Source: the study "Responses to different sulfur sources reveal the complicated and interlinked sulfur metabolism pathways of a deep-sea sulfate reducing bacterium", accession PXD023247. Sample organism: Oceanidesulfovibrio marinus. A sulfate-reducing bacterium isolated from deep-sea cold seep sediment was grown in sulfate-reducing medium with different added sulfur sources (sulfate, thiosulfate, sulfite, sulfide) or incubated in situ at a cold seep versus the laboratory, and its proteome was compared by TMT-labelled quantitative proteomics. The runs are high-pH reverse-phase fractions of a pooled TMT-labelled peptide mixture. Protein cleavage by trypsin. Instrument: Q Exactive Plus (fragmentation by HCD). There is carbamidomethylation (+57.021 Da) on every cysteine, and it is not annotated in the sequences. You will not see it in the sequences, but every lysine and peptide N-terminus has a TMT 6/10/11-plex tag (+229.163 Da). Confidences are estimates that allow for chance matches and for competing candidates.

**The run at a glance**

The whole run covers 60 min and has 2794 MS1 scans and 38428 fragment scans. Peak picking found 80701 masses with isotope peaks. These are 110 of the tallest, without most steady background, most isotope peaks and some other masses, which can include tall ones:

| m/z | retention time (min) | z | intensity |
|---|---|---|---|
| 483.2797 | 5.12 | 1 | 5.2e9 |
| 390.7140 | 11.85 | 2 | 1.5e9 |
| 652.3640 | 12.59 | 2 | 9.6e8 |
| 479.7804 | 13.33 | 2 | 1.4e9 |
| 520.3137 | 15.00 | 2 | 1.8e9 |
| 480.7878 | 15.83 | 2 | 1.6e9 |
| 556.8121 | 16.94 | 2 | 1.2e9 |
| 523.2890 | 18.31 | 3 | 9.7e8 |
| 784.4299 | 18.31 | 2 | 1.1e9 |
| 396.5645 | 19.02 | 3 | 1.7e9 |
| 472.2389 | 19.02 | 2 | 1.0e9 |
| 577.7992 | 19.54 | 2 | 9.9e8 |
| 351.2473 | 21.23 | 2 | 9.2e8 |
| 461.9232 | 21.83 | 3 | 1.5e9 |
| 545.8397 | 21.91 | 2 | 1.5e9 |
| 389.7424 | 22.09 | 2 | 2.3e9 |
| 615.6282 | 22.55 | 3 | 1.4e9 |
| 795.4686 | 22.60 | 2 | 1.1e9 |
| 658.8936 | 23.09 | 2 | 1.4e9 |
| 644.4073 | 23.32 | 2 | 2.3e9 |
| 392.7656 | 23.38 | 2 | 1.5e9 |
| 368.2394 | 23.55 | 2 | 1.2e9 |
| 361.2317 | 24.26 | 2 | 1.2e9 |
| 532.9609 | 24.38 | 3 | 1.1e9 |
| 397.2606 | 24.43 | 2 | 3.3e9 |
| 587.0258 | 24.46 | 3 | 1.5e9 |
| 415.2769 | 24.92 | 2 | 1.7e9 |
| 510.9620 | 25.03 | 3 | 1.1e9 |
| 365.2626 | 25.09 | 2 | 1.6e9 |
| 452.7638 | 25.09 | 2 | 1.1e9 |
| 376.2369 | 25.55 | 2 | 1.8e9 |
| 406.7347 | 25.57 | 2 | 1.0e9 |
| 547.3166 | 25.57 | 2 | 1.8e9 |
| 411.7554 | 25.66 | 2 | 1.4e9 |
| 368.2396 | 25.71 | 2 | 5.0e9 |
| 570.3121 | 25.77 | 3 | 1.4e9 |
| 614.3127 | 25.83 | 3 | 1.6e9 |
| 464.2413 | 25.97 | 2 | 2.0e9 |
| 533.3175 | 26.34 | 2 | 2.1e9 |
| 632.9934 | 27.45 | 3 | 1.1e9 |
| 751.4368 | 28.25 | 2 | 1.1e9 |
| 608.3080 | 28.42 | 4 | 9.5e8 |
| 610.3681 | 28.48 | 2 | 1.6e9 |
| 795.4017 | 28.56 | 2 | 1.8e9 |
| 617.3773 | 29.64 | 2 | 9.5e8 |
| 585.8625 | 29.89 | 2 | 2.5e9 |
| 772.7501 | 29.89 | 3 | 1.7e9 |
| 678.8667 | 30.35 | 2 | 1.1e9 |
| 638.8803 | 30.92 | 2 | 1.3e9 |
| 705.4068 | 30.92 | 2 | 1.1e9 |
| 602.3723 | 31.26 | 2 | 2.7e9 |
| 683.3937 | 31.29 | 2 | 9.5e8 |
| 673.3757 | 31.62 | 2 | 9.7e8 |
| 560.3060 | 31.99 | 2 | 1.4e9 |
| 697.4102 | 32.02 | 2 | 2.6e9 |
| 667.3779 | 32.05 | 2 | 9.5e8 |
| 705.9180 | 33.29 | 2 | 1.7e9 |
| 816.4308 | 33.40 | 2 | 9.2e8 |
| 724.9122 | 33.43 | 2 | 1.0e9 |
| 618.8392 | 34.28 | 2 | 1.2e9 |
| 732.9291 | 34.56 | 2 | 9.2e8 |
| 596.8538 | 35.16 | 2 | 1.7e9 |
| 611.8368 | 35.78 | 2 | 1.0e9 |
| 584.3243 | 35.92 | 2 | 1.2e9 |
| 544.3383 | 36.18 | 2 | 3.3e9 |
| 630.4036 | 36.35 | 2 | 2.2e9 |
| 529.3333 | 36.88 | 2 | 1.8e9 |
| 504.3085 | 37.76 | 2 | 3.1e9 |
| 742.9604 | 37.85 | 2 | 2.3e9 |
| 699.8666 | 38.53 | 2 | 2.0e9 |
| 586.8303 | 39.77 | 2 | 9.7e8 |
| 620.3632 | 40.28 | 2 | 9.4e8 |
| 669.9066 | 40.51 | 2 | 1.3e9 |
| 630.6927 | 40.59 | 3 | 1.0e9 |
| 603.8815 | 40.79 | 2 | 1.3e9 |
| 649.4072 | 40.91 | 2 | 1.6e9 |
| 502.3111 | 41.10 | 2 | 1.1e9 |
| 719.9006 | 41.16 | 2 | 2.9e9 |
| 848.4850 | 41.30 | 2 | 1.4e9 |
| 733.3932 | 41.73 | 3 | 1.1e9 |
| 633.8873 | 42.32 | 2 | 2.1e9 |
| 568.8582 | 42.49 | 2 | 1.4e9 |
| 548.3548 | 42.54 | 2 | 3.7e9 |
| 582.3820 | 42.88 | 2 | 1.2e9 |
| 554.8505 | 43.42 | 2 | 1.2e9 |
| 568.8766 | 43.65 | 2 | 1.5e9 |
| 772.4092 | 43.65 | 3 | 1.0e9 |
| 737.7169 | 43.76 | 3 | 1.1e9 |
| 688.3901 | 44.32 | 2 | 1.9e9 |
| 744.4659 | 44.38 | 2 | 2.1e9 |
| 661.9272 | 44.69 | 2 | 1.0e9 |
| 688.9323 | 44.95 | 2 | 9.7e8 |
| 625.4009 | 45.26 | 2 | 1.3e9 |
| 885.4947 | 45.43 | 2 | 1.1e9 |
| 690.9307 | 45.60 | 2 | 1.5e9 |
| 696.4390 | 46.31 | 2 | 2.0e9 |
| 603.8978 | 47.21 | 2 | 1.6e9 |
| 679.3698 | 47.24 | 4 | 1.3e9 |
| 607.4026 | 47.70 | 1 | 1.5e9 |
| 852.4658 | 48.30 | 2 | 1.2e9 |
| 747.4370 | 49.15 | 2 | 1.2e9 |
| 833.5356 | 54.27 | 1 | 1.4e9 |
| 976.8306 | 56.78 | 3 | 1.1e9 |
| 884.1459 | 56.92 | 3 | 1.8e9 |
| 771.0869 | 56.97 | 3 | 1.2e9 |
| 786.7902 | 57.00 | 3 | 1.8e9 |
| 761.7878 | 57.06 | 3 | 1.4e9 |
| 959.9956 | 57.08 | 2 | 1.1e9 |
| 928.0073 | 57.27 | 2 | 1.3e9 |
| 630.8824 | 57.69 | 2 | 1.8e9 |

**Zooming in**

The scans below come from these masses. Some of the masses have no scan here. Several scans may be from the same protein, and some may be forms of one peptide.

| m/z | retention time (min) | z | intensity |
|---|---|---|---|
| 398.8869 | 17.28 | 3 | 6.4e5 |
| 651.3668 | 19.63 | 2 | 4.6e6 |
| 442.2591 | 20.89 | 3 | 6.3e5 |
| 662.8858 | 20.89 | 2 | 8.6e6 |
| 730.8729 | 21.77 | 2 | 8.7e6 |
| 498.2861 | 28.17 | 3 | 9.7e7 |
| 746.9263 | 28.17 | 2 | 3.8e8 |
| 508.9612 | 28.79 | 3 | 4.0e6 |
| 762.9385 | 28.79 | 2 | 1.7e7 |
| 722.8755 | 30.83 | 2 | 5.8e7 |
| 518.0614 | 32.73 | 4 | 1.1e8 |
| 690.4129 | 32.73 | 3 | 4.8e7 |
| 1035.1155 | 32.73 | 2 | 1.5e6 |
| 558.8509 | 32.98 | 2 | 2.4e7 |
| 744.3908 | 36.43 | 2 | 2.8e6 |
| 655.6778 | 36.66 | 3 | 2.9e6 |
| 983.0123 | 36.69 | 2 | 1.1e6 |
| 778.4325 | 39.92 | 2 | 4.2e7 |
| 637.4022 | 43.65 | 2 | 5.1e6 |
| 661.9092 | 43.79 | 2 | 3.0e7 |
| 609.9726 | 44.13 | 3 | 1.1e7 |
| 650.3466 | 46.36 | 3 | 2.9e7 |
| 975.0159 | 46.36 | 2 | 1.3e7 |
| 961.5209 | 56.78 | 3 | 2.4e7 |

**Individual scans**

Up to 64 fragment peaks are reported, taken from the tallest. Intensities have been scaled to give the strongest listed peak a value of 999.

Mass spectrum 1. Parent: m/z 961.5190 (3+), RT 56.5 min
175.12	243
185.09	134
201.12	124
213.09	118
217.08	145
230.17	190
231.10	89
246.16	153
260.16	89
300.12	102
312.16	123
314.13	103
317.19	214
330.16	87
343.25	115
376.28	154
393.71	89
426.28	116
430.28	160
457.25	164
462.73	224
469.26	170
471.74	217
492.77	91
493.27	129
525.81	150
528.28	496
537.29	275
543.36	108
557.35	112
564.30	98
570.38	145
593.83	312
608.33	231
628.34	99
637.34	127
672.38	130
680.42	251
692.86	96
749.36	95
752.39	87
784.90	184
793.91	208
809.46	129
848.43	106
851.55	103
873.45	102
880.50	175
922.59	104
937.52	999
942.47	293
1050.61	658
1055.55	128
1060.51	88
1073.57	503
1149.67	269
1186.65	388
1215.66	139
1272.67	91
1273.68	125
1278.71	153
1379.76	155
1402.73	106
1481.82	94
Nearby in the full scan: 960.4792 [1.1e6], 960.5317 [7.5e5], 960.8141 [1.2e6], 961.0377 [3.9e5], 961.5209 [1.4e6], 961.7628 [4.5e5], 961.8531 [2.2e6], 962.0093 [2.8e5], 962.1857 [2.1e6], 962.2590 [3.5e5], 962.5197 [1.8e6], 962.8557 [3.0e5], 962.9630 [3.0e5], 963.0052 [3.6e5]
Peptide matches:
1. LVDN(+0.98)GGSSILSETTEVIGAEHLLAAR: firm, 99%
Source protein: Altronate dehydratase (E8L03_20630, A0ABX6NMA0)
Annotated peaks:
  175.12 y1
  201.12 int. SI
  213.09 int. ET-H2O
  217.08 int. SE
  230.17 whole tag
  231.10 int. ET
  246.16 y2
  312.16 int. LSE-H2O
  317.19 y3
  330.16 int. LSE
  343.25 b1
  430.28 y4
  469.26 y9^2
  525.81 y10^2
  543.36 y5
  557.35 b3
  672.38 b4
  680.42 y6
  809.46 y7
  873.45 b7
  880.50 y8
  937.52 y9
  942.47 b8-H2O
  1050.61 y10
  1055.55 b9-H2O
  1073.57 b9
  1149.67 y11
  1186.65 b10
  1273.68 b11
  1278.71 y12
  1379.76 y13
  1402.73 b12

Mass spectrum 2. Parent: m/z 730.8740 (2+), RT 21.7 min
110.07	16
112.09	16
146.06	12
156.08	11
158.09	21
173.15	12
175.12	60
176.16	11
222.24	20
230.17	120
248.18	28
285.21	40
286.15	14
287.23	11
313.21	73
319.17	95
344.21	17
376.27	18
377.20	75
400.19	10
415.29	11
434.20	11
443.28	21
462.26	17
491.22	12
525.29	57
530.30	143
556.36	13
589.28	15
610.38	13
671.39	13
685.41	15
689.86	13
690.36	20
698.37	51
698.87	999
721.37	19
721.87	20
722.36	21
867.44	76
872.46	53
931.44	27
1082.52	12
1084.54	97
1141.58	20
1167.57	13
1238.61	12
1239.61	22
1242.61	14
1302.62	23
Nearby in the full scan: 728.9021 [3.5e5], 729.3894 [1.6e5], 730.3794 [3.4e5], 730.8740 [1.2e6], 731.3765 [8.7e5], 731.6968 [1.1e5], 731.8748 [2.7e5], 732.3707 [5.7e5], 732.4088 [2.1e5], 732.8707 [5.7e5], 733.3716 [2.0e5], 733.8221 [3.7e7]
Peptide matches:
1. M(+15.99)PDNIDINAGR: good, 90%
Source protein: Altronate dehydratase (E8L03_20630, A0ABX6NMA0)
Annotated peaks:
  112.09 R-NH3 immonium
  158.09 y1-NH3
  175.12 y1
  230.17 whole tag
  286.15 y3-NH3
  377.20 b1
  400.19 y4-NH3
  525.29 b3-CH4SO
  530.30 y5
  589.28 b3
  698.87 precursor-CH4SO^2
  721.87 precursor-H2O^2
  722.36 precursor-NH3^2
  867.44 b6-CH4SO
  872.46 y8
  931.44 b6
  1084.54 y10

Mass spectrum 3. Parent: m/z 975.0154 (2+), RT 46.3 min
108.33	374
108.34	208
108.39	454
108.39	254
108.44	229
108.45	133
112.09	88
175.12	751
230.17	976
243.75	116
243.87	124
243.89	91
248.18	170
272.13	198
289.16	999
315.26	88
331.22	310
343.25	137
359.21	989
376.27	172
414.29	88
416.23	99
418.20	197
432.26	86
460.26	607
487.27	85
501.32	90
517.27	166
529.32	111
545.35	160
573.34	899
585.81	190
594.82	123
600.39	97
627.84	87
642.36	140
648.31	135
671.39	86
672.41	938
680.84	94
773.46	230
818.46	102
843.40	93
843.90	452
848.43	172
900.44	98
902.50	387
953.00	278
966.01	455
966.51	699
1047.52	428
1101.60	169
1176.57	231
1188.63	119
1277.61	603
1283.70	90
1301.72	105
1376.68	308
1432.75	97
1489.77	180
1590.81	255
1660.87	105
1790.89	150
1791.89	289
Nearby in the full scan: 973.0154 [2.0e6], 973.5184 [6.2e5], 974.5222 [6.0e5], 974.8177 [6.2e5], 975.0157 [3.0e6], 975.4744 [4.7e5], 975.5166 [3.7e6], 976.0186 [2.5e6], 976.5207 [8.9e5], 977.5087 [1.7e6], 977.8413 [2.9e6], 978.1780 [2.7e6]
Peptide matches:
1. ETLVTEAQSLMVENR: firm, 99%
Source protein: Acetoin utilization protein (DQK91_17245, A0A6P1ZGC8)
Annotated peaks:
  112.09 R-NH3 immonium
  175.12 y1
  230.17 whole tag
  272.13 y2-NH3
  289.16 y2
  331.22 a1
  359.21 b1
  418.20 y3
  432.26 a2
  460.26 b2
  517.27 y4
  545.35 a3
  573.34 b3
  648.31 y5
  672.41 b4
  773.46 b5
  848.43 y7
  902.50 b6
  966.01 precursor-H2O^2
  966.51 precursor-NH3^2
  1047.52 y9
  1101.60 b8
  1176.57 y10
  1188.63 b9
  1277.61 y11
  1283.70 b10-H2O
  1301.72 b10
  1376.68 y12
  1432.75 b11
  1489.77 y13
  1590.81 y14
  1660.87 b13

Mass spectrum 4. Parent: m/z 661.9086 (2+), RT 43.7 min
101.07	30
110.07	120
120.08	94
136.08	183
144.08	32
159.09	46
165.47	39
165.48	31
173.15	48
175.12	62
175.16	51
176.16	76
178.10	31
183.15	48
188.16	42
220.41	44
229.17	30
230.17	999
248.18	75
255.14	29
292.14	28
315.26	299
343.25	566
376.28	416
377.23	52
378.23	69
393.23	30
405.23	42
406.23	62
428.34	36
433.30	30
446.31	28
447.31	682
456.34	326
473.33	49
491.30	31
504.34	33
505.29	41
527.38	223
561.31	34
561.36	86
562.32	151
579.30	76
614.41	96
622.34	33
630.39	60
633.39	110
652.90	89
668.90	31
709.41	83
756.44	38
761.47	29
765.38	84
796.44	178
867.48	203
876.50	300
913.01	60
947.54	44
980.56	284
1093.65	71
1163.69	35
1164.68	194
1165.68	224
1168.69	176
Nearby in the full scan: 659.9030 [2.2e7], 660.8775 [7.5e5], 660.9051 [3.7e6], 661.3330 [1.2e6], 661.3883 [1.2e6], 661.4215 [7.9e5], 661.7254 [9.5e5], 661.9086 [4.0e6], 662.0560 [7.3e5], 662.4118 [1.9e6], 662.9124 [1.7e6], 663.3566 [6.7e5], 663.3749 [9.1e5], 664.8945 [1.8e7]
Peptide matches:
1. ILASFDAK: firm, 99%
Source protein: DUF362 domain-containing protein (DQK91_00405, A0A6P1ZLP3)
Annotated peaks:
  120.08 F immonium
  230.17 whole tag
  315.26 a1
  343.25 b1
  376.28 y1
  428.34 a2
  447.31 y2
  456.34 b2
  527.38 b3
  614.41 b4
  652.90 precursor-H2O^2
  709.41 y4
  761.47 b5
  796.44 y5
  867.48 y6
  876.50 b6
  947.54 b7
  980.56 y7

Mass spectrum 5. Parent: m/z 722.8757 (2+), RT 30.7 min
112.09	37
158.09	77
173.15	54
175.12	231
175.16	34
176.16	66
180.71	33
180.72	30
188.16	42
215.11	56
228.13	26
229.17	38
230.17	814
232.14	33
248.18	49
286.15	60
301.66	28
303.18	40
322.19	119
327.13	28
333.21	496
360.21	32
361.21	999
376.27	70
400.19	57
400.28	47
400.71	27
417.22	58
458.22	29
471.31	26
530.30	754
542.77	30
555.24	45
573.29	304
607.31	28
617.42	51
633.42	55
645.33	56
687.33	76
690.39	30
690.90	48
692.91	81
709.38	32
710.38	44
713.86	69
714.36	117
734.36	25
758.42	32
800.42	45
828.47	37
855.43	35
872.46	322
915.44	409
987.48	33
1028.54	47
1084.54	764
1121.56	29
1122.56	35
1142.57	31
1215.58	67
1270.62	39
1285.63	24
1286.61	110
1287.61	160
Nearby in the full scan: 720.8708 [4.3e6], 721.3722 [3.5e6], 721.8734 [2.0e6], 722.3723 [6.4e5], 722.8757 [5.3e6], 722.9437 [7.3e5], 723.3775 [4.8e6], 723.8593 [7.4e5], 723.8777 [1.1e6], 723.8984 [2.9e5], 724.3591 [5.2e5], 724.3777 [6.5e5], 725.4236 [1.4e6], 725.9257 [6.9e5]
Relative to scan 2, the neutral mass is about 16.00 Da lighter. The peaks in common include scan 2's y1, y5, y8 and y10. Moved by the same mass: scan 2's b1 to 361.21, b3 to 573.29, b6 to 915.44.
Peptide matches:
1. MPDNIDINAGR: firm, 99%
Source protein: Altronate dehydratase (E8L03_20630, A0ABX6NMA0)
Annotated peaks:
  112.09 R-NH3 immonium
  158.09 y1-NH3
  175.12 y1
  215.11 y2-NH3
  228.13 int. NI
  230.17 whole tag
  232.14 y2
  286.15 y3-NH3
  303.18 y3
  327.13 int. PDN
  333.21 a1
  361.21 b1
  400.19 y4-NH3
  417.22 y4
  530.30 y5
  542.77 y10^2
  555.24 int. PDNID
  573.29 b3
  645.33 y6
  687.33 b4
  713.86 precursor-H2O^2
  714.36 precursor-NH3^2
  758.42 y7
  800.42 b5
  855.43 y8-NH3
  872.46 y8
  915.44 b6
  987.48 y9
  1028.54 b7
  1084.54 y10
  1142.57 b8
  1270.62 b10

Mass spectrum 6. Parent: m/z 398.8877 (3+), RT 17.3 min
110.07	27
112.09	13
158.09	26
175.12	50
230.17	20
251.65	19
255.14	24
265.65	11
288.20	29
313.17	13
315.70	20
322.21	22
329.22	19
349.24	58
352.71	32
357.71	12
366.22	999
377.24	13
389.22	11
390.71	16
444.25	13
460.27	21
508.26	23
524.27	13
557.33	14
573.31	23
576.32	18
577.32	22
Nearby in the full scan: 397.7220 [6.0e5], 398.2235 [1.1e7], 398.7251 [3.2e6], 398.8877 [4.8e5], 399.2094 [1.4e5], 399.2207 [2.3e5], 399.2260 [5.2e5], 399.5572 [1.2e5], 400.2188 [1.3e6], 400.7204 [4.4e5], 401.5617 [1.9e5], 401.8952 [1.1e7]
Peptide matches:
1. HYLETFR: good, 85%
2. another sequence or form: speculative, 15%
Source protein: Uncharacterized protein (DQK91_21755, A0A6P1ZDK0)
Annotated peaks:
  110.07 H immonium
  112.09 R-NH3 immonium
  158.09 y1-NH3
  175.12 y1
  230.17 whole tag
  265.65 b2^2

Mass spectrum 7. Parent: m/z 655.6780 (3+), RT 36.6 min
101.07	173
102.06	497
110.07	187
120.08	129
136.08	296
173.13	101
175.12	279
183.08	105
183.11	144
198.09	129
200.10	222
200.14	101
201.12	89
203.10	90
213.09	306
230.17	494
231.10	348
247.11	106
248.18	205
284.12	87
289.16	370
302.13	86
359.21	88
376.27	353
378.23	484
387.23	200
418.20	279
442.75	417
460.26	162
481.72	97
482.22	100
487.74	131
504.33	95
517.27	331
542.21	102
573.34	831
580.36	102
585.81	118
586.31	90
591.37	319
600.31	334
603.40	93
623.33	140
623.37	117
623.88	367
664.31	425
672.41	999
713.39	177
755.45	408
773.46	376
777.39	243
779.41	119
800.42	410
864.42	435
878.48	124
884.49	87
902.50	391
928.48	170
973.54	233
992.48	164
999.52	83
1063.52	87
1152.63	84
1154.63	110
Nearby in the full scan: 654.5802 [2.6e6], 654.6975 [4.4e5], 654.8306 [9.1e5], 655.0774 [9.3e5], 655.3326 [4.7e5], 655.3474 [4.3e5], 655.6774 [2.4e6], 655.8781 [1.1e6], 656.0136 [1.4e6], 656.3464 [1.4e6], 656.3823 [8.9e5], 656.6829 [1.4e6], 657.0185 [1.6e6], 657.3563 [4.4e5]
Compared with scan 3, this peptide measures about 16.00 Da heavier. The peaks in common include that scan's b3, b4, b5, b6, y1, y2, y3 and y4. Shifted by that mass: that scan's y5 to 664.31, y7 to 864.42, y9 to 1063.52.
Peptide matches:
1. ETLVTEAQSLM(+15.99)VENR: firm, 99%
Source protein: Acetoin utilization protein (DQK91_17245, A0A6P1ZGC8)
Annotated peaks:
  101.07 Q immonium
  102.06 E immonium
  173.13 int. VT-CO
  175.12 y1
  183.11 int. VT-H2O
  200.10 int. AQ
  201.12 int. VT
  203.10 int. TE-CO
  213.09 int. TE-H2O
  230.17 whole tag
  231.10 int. TE
  247.11 int. M(+15.99)V
  284.12 int. TEA-H2O
  289.16 y2
  302.13 int. TEA
  359.21 b1
  418.20 y3
  460.26 b2
  487.74 y8-H2O^2
  517.27 y4
  573.34 b3
  600.31 y5-CH4SO
  664.31 y5
  672.41 b4
  713.39 y6-CH4SO
  755.45 b5-H2O
  773.46 b5
  777.39 y6
  800.42 y7-CH4SO
  864.42 y7
  884.49 b6-H2O
  902.50 b6
  928.48 y8-CH4SO
  973.54 b7
  992.48 y8
  999.52 y9-CH4SO
  1063.52 y9

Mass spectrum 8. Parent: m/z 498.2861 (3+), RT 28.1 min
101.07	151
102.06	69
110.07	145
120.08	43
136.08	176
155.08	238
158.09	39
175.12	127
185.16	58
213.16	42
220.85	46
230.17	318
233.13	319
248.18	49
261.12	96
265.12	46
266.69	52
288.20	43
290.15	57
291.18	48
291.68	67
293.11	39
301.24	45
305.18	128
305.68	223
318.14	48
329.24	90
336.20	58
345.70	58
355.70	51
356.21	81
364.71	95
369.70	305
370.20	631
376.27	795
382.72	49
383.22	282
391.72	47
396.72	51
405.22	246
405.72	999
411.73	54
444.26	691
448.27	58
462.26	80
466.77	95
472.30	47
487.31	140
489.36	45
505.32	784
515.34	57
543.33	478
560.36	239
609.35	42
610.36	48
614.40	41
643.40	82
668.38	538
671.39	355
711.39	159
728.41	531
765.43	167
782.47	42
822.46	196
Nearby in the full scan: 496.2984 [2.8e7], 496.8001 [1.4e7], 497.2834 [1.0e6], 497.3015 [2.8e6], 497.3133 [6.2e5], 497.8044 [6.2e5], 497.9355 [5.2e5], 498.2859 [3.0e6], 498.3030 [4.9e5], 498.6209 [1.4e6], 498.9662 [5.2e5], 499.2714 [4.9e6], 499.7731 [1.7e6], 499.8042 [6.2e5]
Peptide matches:
1. VDVQGPYEK: firm, 99%
Source protein: Uncharacterized protein (DQK91_21755, A0A6P1ZDK0)
Annotated peaks:
  101.07 Q immonium
  102.06 E immonium
  136.08 Y immonium
  155.08 int. GP
  230.17 whole tag
  233.13 int. PY-CO
  261.12 int. PY
  265.12 int. YE-CO
  293.11 int. YE
  301.24 a1
  318.14 int. GPY
  329.24 b1
  376.27 y1
  383.22 y4^2
  411.73 y5^2
  444.26 b2
  487.31 y2-H2O
  505.32 y2
  515.34 a3
  543.33 b3
  643.40 a4
  668.38 y3
  671.39 b4
  711.39 b5-NH3
  728.41 b5
  765.43 y4
  822.46 y5

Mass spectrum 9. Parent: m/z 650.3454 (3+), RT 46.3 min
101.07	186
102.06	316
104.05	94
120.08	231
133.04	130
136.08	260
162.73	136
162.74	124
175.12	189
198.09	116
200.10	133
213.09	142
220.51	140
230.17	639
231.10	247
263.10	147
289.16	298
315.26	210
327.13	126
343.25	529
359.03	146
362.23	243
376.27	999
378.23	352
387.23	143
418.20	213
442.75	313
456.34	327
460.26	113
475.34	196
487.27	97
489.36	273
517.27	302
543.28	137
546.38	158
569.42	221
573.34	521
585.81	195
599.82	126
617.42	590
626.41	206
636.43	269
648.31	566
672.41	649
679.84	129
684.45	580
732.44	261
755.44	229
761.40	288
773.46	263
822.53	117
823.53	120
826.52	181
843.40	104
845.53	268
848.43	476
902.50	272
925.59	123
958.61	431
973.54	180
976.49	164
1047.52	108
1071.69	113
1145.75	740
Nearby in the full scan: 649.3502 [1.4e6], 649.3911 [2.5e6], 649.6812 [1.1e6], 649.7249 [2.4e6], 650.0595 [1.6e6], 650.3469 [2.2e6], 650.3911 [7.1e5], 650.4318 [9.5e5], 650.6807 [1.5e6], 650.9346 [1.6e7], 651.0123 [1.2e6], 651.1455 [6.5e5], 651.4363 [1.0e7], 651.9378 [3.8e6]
The same neutral mass as scan 3, at another charge and at about the same time. The peaks in common include scan 3's b6, y1, y2, y3, y4, y5, y7 and y9.
Peptide matches:
1. ETLVTEAQSLMVENR: firm, 99%
Source protein: Acetoin utilization protein (DQK91_17245, A0A6P1ZGC8)
Annotated peaks:
  101.07 Q immonium
  102.06 E immonium
  104.05 M immonium
  175.12 y1
  230.17 whole tag
  289.16 y2
  418.20 y3
  460.26 b2
  517.27 y4
  573.34 b3
  648.31 y5
  672.41 b4
  679.84 y12-H2O^2
  755.44 b5-H2O
  761.40 y6
  773.46 b5
  848.43 y7
  902.50 b6
  973.54 b7
  976.49 y8
  1047.52 y9

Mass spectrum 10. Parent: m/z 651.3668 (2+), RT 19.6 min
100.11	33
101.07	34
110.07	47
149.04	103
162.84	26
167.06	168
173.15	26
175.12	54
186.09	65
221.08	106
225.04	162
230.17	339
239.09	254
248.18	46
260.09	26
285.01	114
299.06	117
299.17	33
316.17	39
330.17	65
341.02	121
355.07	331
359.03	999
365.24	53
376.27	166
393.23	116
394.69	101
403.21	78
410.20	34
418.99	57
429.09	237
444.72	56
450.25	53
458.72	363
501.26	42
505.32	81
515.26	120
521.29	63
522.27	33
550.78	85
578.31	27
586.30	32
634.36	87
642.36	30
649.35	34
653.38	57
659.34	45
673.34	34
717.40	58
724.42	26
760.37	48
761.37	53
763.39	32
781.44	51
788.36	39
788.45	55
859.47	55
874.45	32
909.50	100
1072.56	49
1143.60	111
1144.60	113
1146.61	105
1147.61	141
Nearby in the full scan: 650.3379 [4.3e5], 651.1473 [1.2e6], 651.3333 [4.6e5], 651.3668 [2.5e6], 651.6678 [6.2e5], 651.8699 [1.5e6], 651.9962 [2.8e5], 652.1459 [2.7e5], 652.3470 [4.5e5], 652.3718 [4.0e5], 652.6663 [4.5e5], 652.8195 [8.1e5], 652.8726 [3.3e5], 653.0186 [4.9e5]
Peptide matches:
1. YGAGAGGYK: good, 90%
Source protein: DUF362 domain-containing protein (DQK91_00405, A0A6P1ZLP3)
Annotated peaks:
  230.17 whole tag
  365.24 a1
  376.27 y1
  393.23 b1
  450.25 b2
  521.29 b3
  578.31 b4
  642.36 precursor-H2O^2
  649.35 b5
  653.38 y4
  724.42 y5
  763.39 b7
  781.44 y6
  909.50 y8

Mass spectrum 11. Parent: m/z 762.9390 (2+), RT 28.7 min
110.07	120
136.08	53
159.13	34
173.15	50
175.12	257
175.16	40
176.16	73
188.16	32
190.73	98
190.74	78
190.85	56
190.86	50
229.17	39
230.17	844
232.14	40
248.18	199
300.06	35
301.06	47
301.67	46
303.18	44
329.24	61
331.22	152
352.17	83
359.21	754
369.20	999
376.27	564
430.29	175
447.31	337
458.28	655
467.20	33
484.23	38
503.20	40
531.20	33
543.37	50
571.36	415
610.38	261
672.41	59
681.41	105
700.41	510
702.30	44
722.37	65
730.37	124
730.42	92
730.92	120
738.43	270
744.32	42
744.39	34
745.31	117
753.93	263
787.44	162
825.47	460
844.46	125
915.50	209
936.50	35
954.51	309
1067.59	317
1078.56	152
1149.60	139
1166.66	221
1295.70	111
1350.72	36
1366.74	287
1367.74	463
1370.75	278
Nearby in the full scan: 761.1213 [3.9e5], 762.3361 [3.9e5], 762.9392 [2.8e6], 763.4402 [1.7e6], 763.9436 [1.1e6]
Peptide matches:
1. EVLESGAYAK: firm, 99%
Source protein: DNA translocase FtsK (E8L03_03770, A0ABX6NES4)
Annotated peaks:
  136.08 Y immonium
  230.17 whole tag
  331.22 a1
  359.21 b1
  376.27 y1
  430.29 a2
  447.31 y2
  458.28 b2
  543.37 a3
  571.36 b3
  610.38 y3
  672.41 a4
  681.41 y4
  700.41 b4
  738.43 y5
  753.93 precursor-H2O^2
  787.44 b5
  825.47 y6
  844.46 b6
  915.50 b7
  936.50 y7-H2O
  954.51 y7
  1067.59 y8
  1078.56 b8
  1149.60 b9
  1166.66 y9

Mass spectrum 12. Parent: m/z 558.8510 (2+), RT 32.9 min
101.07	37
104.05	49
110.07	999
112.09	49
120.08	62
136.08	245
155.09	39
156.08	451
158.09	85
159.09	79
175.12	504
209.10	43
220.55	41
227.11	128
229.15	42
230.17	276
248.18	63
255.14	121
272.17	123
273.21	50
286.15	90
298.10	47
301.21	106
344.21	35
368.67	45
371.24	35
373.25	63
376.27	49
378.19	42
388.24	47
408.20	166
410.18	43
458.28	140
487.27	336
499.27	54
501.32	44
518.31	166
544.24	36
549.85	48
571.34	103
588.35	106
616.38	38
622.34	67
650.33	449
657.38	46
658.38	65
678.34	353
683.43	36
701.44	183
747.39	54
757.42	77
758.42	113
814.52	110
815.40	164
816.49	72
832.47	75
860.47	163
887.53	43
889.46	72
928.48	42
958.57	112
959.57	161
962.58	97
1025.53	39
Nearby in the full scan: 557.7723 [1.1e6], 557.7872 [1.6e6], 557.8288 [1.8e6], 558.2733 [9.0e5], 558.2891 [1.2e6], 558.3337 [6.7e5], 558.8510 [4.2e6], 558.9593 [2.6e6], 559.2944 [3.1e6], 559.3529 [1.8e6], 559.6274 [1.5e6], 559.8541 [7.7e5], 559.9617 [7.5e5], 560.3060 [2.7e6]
Peptide matches:
1. ASISLLQR: firm, 99%
Source protein: DNA translocase FtsK (E8L03_03770, A0ABX6NES4)
Annotated peaks:
  101.07 Q immonium
  112.09 R-NH3 immonium
  158.09 y1-NH3
  175.12 y1
  230.17 whole tag
  273.21 a1
  286.15 y2-NH3
  301.21 b1
  388.24 b2
  501.32 b3
  549.85 precursor-H2O^2
  588.35 b4
  616.38 y5
  683.43 b5-H2O
  701.44 b5
  814.52 b6
  816.49 y7

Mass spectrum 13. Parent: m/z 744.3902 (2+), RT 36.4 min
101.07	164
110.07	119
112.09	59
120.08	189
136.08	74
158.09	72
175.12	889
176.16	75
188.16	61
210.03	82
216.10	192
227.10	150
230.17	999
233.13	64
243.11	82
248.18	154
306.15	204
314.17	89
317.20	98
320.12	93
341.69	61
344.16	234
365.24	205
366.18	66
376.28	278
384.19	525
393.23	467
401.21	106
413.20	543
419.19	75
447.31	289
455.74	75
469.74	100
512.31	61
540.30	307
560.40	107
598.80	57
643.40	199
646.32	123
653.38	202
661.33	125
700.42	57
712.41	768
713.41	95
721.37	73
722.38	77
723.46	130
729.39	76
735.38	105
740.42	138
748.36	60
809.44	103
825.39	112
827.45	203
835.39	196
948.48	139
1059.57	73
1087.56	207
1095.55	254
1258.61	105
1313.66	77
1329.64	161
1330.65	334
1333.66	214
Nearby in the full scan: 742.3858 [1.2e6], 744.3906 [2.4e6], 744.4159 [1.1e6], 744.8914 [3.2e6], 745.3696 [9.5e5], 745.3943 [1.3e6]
Peptide matches:
1. YFISSPYPER: firm, 99%
Source protein: Glycosyltransferase family 4 protein (E8L03_20220, A0ABX6NN27)
Annotated peaks:
  112.09 R-NH3 immonium
  120.08 F immonium
  136.08 Y immonium
  158.09 y1-NH3
  175.12 y1
  227.10 int. PE
  230.17 whole tag
  365.24 a1
  384.19 y3-NH3
  393.23 b1
  401.21 y3
  512.31 a2
  540.30 b2
  653.38 b3
  661.33 y5
  735.38 precursor-H2O^2
  740.42 b4
  748.36 y6
  809.44 b5-H2O
  827.45 b5
  835.39 y7
  948.48 y8
  1059.57 a7
  1087.56 b7
  1095.55 y9
  1313.66 b9

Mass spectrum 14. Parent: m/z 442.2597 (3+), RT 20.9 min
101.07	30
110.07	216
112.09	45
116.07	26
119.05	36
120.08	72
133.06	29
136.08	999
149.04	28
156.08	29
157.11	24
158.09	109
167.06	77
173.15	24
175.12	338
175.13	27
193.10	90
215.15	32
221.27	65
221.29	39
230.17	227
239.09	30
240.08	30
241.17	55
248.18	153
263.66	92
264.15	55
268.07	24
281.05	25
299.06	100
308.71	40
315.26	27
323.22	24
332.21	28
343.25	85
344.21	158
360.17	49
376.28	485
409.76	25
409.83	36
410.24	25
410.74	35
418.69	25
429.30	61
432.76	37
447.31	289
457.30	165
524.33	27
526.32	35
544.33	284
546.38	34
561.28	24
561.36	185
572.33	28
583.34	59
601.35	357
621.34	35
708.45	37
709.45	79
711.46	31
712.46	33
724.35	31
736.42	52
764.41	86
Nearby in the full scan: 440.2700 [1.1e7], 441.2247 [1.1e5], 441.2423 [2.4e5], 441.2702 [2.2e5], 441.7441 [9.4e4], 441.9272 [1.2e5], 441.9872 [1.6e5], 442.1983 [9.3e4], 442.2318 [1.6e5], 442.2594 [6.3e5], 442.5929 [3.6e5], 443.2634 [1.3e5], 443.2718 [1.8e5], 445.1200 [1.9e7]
Peptide matches:
1. NISGYNAK: firm, 99%
Source protein: DNA translocase FtsK (E8L03_03770, A0ABX6NES4)
Annotated peaks:
  136.08 Y immonium
  230.17 whole tag
  344.21 b1
  376.28 y1
  429.30 a2
  447.31 y2
  457.30 b2
  526.32 b3-H2O
  544.33 b3
  561.36 y3
  583.34 b4-H2O
  601.35 b4
  736.42 a5
  764.41 b5

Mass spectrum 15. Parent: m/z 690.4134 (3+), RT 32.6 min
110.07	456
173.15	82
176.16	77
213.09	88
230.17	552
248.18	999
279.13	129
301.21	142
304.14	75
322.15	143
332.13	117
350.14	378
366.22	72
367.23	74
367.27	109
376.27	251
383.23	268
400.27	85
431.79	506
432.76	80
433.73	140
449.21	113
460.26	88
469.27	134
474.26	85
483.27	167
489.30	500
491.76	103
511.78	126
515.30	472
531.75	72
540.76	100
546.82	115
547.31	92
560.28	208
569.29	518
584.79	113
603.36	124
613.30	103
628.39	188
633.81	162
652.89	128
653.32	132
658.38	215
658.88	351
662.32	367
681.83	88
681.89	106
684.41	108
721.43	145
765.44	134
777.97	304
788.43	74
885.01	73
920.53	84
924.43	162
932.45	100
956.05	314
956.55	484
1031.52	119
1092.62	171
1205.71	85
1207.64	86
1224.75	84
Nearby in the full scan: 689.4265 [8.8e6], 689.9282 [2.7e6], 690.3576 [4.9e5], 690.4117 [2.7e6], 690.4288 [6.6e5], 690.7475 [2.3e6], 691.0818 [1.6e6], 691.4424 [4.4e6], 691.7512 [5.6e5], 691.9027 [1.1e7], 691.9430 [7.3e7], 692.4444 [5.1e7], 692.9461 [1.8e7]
Peptide matches:
1. AVDLHVIDDEKK: firm, 99%
Source protein: Uncharacterized protein (DQK91_21755, A0A6P1ZDK0)
Annotated peaks:
  110.07 H immonium
  230.17 whole tag
  301.21 b1
  367.27 y2^2
  376.27 y1
  383.23 b5^2
  400.27 b2
  431.79 y3^2
  432.76 b6^2
  489.30 b7^2
  515.30 b3
  546.82 b8^2
  603.36 y6^2
  628.39 b4
  652.89 y7^2
  684.41 precursor-H2O^3
  721.43 y8^2
  765.44 b5
  777.97 y9^2
  885.01 y11^2
  1092.62 b8
  1205.71 y6
  1207.64 b9

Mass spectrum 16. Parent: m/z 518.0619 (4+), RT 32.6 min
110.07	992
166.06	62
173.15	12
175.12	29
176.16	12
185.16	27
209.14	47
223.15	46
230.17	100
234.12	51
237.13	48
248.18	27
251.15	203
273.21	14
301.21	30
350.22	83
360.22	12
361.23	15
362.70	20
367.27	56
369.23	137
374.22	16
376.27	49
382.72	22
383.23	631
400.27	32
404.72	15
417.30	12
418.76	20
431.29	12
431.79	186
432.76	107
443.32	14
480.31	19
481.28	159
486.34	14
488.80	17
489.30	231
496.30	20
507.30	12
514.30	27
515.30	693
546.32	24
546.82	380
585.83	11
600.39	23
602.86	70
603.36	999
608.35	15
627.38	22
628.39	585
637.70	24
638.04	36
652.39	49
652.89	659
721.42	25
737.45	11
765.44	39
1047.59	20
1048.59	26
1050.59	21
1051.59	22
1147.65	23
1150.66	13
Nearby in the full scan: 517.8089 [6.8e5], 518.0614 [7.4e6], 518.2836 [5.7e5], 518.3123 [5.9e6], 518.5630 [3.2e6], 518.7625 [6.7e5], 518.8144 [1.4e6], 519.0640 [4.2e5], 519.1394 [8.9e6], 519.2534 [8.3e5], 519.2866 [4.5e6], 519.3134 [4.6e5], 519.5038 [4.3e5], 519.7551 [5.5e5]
The same neutral mass as scan 15, at another charge and at about the same time. The peaks in common include scan 15's b7^2, b8^2, y1, y2^2, y3^2, y6^2, y7^2 and y8^2.
Peptide matches:
1. AVDLHVIDDEKK: firm, 99%
Source protein: Uncharacterized protein (DQK91_21755, A0A6P1ZDK0)
Annotated peaks:
  110.07 H immonium
  209.14 int. HV-CO
  223.15 int. LH-CO
  230.17 whole tag
  237.13 int. HV
  251.15 int. LH
  273.21 a1
  301.21 b1
  350.22 int. LHV
  367.27 y2^2
  374.22 b5-H2O^2
  376.27 y1
  383.23 b5^2
  400.27 b2
  431.79 y3^2
  432.76 b6^2
  481.28 y8^3
  489.30 b7^2
  515.30 b3
  546.82 b8^2
  600.39 a4
  603.36 y6^2
  628.39 b4
  652.89 y7^2
  721.42 y8^2
  737.45 a5
  765.44 b5

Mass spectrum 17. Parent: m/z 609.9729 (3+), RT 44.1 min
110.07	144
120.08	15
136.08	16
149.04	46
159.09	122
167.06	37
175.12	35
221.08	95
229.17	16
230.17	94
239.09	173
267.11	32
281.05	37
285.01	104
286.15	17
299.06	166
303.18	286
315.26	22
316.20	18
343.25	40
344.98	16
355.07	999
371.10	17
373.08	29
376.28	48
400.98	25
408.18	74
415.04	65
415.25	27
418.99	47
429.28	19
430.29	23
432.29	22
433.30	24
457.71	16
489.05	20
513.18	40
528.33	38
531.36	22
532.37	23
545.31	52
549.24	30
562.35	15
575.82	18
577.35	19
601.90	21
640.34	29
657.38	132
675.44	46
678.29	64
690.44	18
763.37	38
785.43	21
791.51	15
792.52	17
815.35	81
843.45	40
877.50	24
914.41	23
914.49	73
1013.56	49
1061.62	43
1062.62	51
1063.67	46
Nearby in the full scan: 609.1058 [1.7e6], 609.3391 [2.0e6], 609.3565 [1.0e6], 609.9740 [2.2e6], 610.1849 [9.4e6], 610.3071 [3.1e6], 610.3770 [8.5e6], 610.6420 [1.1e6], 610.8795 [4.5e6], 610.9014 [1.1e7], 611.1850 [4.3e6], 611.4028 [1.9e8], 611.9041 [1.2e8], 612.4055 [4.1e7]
Peptide matches:
1. NALEWAVHEMDQR: firm, 99%
Source protein: DNA translocase FtsK (E8L03_03770, A0ABX6NES4)
Annotated peaks:
  110.07 H immonium
  159.09 W immonium
  175.12 y1
  230.17 whole tag
  286.15 y2-NH3
  303.18 y2
  408.18 y6^2
  415.25 b2
  457.71 y7^2
  513.18 int. HEMD
  528.33 b3
  549.24 y4
  575.82 b8^2
  640.34 b9^2
  657.38 b4
  678.29 y5
  763.37 b11^2
  815.35 y6
  843.45 b5
  914.41 y7
  914.49 b6
  1013.56 b7

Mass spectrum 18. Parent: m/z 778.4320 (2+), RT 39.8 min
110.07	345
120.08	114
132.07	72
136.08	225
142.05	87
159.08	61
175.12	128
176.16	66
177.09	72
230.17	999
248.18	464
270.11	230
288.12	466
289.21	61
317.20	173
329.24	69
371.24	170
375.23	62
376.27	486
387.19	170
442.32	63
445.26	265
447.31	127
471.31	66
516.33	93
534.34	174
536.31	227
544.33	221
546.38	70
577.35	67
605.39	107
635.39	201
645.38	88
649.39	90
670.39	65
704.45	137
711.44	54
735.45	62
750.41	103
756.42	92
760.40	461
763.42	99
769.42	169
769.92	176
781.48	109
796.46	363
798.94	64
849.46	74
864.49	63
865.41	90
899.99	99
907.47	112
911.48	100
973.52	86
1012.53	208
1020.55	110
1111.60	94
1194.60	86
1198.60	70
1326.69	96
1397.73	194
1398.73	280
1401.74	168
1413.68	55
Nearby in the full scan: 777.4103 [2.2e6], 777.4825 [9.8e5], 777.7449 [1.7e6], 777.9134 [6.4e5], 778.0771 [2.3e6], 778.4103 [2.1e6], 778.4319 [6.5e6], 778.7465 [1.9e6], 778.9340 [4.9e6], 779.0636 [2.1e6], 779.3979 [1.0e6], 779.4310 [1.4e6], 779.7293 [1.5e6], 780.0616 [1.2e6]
Peptide matches:
1. SQVTDFLCK: firm, 99%
Source protein: Uncharacterized protein (DQK91_21755, A0A6P1ZDK0)
Annotated peaks:
  120.08 F immonium
  230.17 whole tag
  289.21 a1
  317.20 b1
  376.27 y1
  445.26 b2
  516.33 a3
  536.31 y2
  544.33 b3
  645.38 b4
  649.39 y3
  760.40 b5
  769.42 precursor-H2O^2
  769.92 precursor-NH3^2
  796.46 y4
  907.47 b6
  911.48 y5
  1012.53 y6
  1020.55 b7
  1111.60 y7

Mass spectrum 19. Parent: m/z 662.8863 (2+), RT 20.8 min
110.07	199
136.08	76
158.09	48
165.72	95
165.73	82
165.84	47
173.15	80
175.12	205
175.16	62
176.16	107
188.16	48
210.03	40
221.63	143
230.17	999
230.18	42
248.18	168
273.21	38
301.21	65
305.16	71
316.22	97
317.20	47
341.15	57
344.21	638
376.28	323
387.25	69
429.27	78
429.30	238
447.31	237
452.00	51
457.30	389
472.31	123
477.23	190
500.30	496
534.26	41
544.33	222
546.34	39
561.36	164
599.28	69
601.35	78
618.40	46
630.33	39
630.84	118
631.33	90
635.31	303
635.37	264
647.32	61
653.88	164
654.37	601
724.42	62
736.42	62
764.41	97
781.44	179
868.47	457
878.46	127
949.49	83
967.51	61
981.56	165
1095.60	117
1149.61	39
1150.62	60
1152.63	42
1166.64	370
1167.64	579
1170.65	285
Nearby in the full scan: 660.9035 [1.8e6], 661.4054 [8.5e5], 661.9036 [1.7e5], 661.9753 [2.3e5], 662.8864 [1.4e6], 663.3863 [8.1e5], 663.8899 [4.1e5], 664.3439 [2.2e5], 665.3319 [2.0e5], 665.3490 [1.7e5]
The same neutral mass as scan 14, at another charge and at about the same time. Recurring here: that scan's b1, b2, b3, b4, b5, y1, y2 and y3.
Peptide matches:
1. NISGYNAK: firm, 99%
Source protein: DNA translocase FtsK (E8L03_03770, A0ABX6NES4)
Annotated peaks:
  136.08 Y immonium
  230.17 whole tag
  316.22 a1
  344.21 b1
  376.28 y1
  429.30 a2
  447.31 y2
  457.30 b2
  544.33 b3
  561.36 y3
  601.35 b4
  653.88 precursor-H2O^2
  654.37 precursor-NH3^2
  724.42 y4
  736.42 a5
  764.41 b5
  781.44 y5
  868.47 y6
  878.46 b6
  949.49 b7
  981.56 y7

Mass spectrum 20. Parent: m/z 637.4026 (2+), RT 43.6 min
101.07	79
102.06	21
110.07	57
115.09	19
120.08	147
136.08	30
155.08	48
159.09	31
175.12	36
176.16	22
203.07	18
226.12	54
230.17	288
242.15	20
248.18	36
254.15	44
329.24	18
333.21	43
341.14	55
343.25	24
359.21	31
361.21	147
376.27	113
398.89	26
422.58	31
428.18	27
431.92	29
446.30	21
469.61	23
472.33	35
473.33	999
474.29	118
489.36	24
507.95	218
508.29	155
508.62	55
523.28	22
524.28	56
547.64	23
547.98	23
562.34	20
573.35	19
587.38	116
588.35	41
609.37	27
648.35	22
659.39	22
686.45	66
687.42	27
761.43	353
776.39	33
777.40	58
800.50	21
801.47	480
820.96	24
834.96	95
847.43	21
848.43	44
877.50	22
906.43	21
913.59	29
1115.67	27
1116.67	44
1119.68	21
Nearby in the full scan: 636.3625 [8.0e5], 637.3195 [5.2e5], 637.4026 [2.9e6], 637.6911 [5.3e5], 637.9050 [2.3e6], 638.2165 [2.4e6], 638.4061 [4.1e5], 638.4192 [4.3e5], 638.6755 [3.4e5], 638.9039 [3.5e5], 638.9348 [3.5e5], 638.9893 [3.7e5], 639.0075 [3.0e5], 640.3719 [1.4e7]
Peptide matches:
1. MLLVDPK: firm, 99%
Source protein: DNA translocase FtsK (E8L03_03770, A0ABX6NES4)
Annotated peaks:
  230.17 whole tag
  333.21 a1
  361.21 b1
  376.27 y1
  446.30 a2
  473.33 y2
  474.29 b2
  587.38 b3
  588.35 y3
  686.45 b4
  687.42 y4
  800.50 y5
  801.47 b5
  913.59 y6

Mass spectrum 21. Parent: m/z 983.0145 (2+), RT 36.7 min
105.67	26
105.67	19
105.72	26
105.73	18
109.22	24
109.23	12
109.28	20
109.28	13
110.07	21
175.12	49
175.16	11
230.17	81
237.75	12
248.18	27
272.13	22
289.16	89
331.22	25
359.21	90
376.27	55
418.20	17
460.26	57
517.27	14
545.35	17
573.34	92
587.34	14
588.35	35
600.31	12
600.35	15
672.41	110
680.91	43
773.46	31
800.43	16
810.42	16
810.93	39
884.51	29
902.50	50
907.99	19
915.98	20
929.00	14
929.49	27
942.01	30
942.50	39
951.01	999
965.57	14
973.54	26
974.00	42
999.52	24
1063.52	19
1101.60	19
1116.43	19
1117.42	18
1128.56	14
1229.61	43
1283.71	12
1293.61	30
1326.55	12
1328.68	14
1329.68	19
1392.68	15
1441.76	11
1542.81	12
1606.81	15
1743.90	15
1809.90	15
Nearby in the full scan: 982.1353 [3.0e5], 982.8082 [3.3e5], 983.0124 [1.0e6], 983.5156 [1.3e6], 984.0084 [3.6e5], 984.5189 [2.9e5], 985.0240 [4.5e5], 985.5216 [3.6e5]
Same neutral mass as scan 7, in a different charge state and at about the same time. Recurring here: scan 7's b5, b6, b7, y1, y2, y3, y4 and y9.
Peptide matches:
1. ETLVTEAQSLM(+15.99)VENR: firm, 99%
Source protein: Acetoin utilization protein (DQK91_17245, A0A6P1ZGC8)
Annotated peaks:
  175.12 y1
  230.17 whole tag
  272.13 y2-NH3
  289.16 y2
  331.22 a1
  359.21 b1
  418.20 y3
  460.26 b2
  517.27 y4
  545.35 a3
  573.34 b3
  600.31 y5-CH4SO
  672.41 b4
  773.46 b5
  800.43 y7-CH4SO
  902.50 b6
  951.01 precursor-CH4SO^2
  973.54 b7
  974.00 precursor-H2O^2
  999.52 y9-CH4SO
  1063.52 y9
  1101.60 b8
  1128.56 y10-CH4SO
  1229.61 y11-CH4SO
  1283.71 b10-H2O
  1293.61 y11
  1328.68 y12-CH4SO
  1329.68 y12-CH4SO M+1
  1392.68 y12
  1441.76 y13-CH4SO
  1542.81 y14-CH4SO
  1606.81 y14

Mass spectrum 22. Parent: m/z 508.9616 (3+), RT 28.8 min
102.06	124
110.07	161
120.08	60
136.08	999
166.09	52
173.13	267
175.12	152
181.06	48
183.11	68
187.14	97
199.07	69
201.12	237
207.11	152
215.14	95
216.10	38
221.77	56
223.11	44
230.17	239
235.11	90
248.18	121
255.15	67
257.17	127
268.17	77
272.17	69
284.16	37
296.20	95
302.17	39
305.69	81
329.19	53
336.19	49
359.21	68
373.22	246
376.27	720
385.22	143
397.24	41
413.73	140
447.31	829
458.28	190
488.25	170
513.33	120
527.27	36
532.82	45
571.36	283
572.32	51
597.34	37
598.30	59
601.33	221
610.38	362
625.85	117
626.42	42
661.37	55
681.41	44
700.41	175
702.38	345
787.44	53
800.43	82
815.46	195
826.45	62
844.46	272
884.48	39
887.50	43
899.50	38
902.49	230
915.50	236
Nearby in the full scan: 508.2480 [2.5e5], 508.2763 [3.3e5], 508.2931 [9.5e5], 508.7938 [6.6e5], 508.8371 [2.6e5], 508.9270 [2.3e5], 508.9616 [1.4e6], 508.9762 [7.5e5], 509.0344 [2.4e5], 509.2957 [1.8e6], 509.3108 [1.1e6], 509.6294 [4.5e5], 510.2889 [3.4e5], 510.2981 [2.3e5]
The same neutral mass as scan 11, at another charge and at about the same time. Recurring here: scan 11's b4, b5, b6, b7, y1, y2, y3 and y4.
Peptide matches:
1. EVLESGAYAK: firm, 99%
Source protein: DNA translocase FtsK (E8L03_03770, A0ABX6NES4)
Annotated peaks:
  102.06 E immonium
  136.08 Y immonium
  207.11 int. AY-CO
  216.10 int. SGA
  230.17 whole tag
  235.11 int. AY
  305.69 y3^2
  359.21 b1
  376.27 y1
  447.31 y2
  458.28 b2
  571.36 b3
  610.38 y3
  681.41 y4
  700.41 b4
  787.44 b5
  826.45 b6-H2O
  844.46 b6
  887.50 a7
  915.50 b7
Apparently also in the isolation window: VQDVEVIHK (3+), giving y2 513.33, b3 572.32, y3 626.42, b5 800.43, b6 899.50

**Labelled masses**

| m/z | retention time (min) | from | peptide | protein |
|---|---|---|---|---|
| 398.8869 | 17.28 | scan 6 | HYLETFR | Uncharacterized protein (A0A6P1ZDK0) |
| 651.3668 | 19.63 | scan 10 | YGAGAGGYK | DUF362 domain-containing protein (A0A6P1ZLP3) |
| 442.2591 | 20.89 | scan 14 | NISGYNAK | DNA translocase FtsK (A0ABX6NES4) |
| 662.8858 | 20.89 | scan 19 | NISGYNAK | DNA translocase FtsK (A0ABX6NES4) |
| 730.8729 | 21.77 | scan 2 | M(+15.99)PDNIDINAGR | Altronate dehydratase (A0ABX6NMA0) |
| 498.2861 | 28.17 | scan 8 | VDVQGPYEK | Uncharacterized protein (A0A6P1ZDK0) |
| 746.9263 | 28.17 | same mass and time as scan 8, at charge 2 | VDVQGPYEK | Uncharacterized protein (A0A6P1ZDK0) |
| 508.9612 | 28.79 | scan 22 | EVLESGAYAK | DNA translocase FtsK (A0ABX6NES4) |
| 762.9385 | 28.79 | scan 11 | EVLESGAYAK | DNA translocase FtsK (A0ABX6NES4) |
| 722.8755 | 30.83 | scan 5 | MPDNIDINAGR | Altronate dehydratase (A0ABX6NMA0) |
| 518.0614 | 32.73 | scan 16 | AVDLHVIDDEKK | Uncharacterized protein (A0A6P1ZDK0) |
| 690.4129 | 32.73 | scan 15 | AVDLHVIDDEKK | Uncharacterized protein (A0A6P1ZDK0) |
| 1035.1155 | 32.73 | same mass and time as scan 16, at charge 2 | AVDLHVIDDEKK | Uncharacterized protein (A0A6P1ZDK0) |
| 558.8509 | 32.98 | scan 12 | ASISLLQR | DNA translocase FtsK (A0ABX6NES4) |
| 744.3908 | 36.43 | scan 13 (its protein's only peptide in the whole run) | YFISSPYPER | Glycosyltransferase family 4 protein (A0ABX6NN27) (rests on one peptide) |
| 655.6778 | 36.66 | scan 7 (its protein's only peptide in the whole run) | ETLVTEAQSLM(+15.99)VENR | Acetoin utilization protein (A0A6P1ZGC8) (rests on one peptide) |
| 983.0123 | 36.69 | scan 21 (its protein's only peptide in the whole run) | ETLVTEAQSLM(+15.99)VENR | Acetoin utilization protein (A0A6P1ZGC8) (rests on one peptide) |
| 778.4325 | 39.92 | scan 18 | SQVTDFLCK | Uncharacterized protein (A0A6P1ZDK0) |
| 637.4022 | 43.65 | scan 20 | MLLVDPK | DNA translocase FtsK (A0ABX6NES4) |
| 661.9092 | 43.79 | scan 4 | ILASFDAK | DUF362 domain-containing protein (A0A6P1ZLP3) |
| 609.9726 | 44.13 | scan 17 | NALEWAVHEMDQR | DNA translocase FtsK (A0ABX6NES4) |
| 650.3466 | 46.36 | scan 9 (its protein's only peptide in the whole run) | ETLVTEAQSLMVENR | Acetoin utilization protein (A0A6P1ZGC8) (rests on one peptide) |
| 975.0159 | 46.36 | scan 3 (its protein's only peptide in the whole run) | ETLVTEAQSLMVENR | Acetoin utilization protein (A0A6P1ZGC8) (rests on one peptide) |
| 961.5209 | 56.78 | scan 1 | LVDN(+0.98)GGSSILSETTEVIGAEHLLAAR | Altronate dehydratase (A0ABX6NMA0) |

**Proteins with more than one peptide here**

- Scans 1, 2 and 5: 2 peptides of Altronate dehydratase (E8L03_20630, A0ABX6NMA0). These scans cover residues 173-198 and 329-339 of its 386 residues.
- Scans 4 and 10: 2 peptides of DUF362 domain-containing protein (DQK91_00405, A0A6P1ZLP3). These scans cover residues 180-188 and 237-244 of its 265 residues.
- Scans 6, 8, 15, 16 and 18: 4 peptides of Uncharacterized protein (DQK91_21755, A0A6P1ZDK0). These scans cover residues 67-75, 83-101 and 173-181 of its 189 residues.
- Scans 11, 12, 14, 17, 19, 20 and 22: 5 peptides of DNA translocase FtsK (E8L03_03770, A0ABX6NES4). These scans cover residues 519-528, 588-594, 620-632, 643-650 and 839-846 of its 885 residues.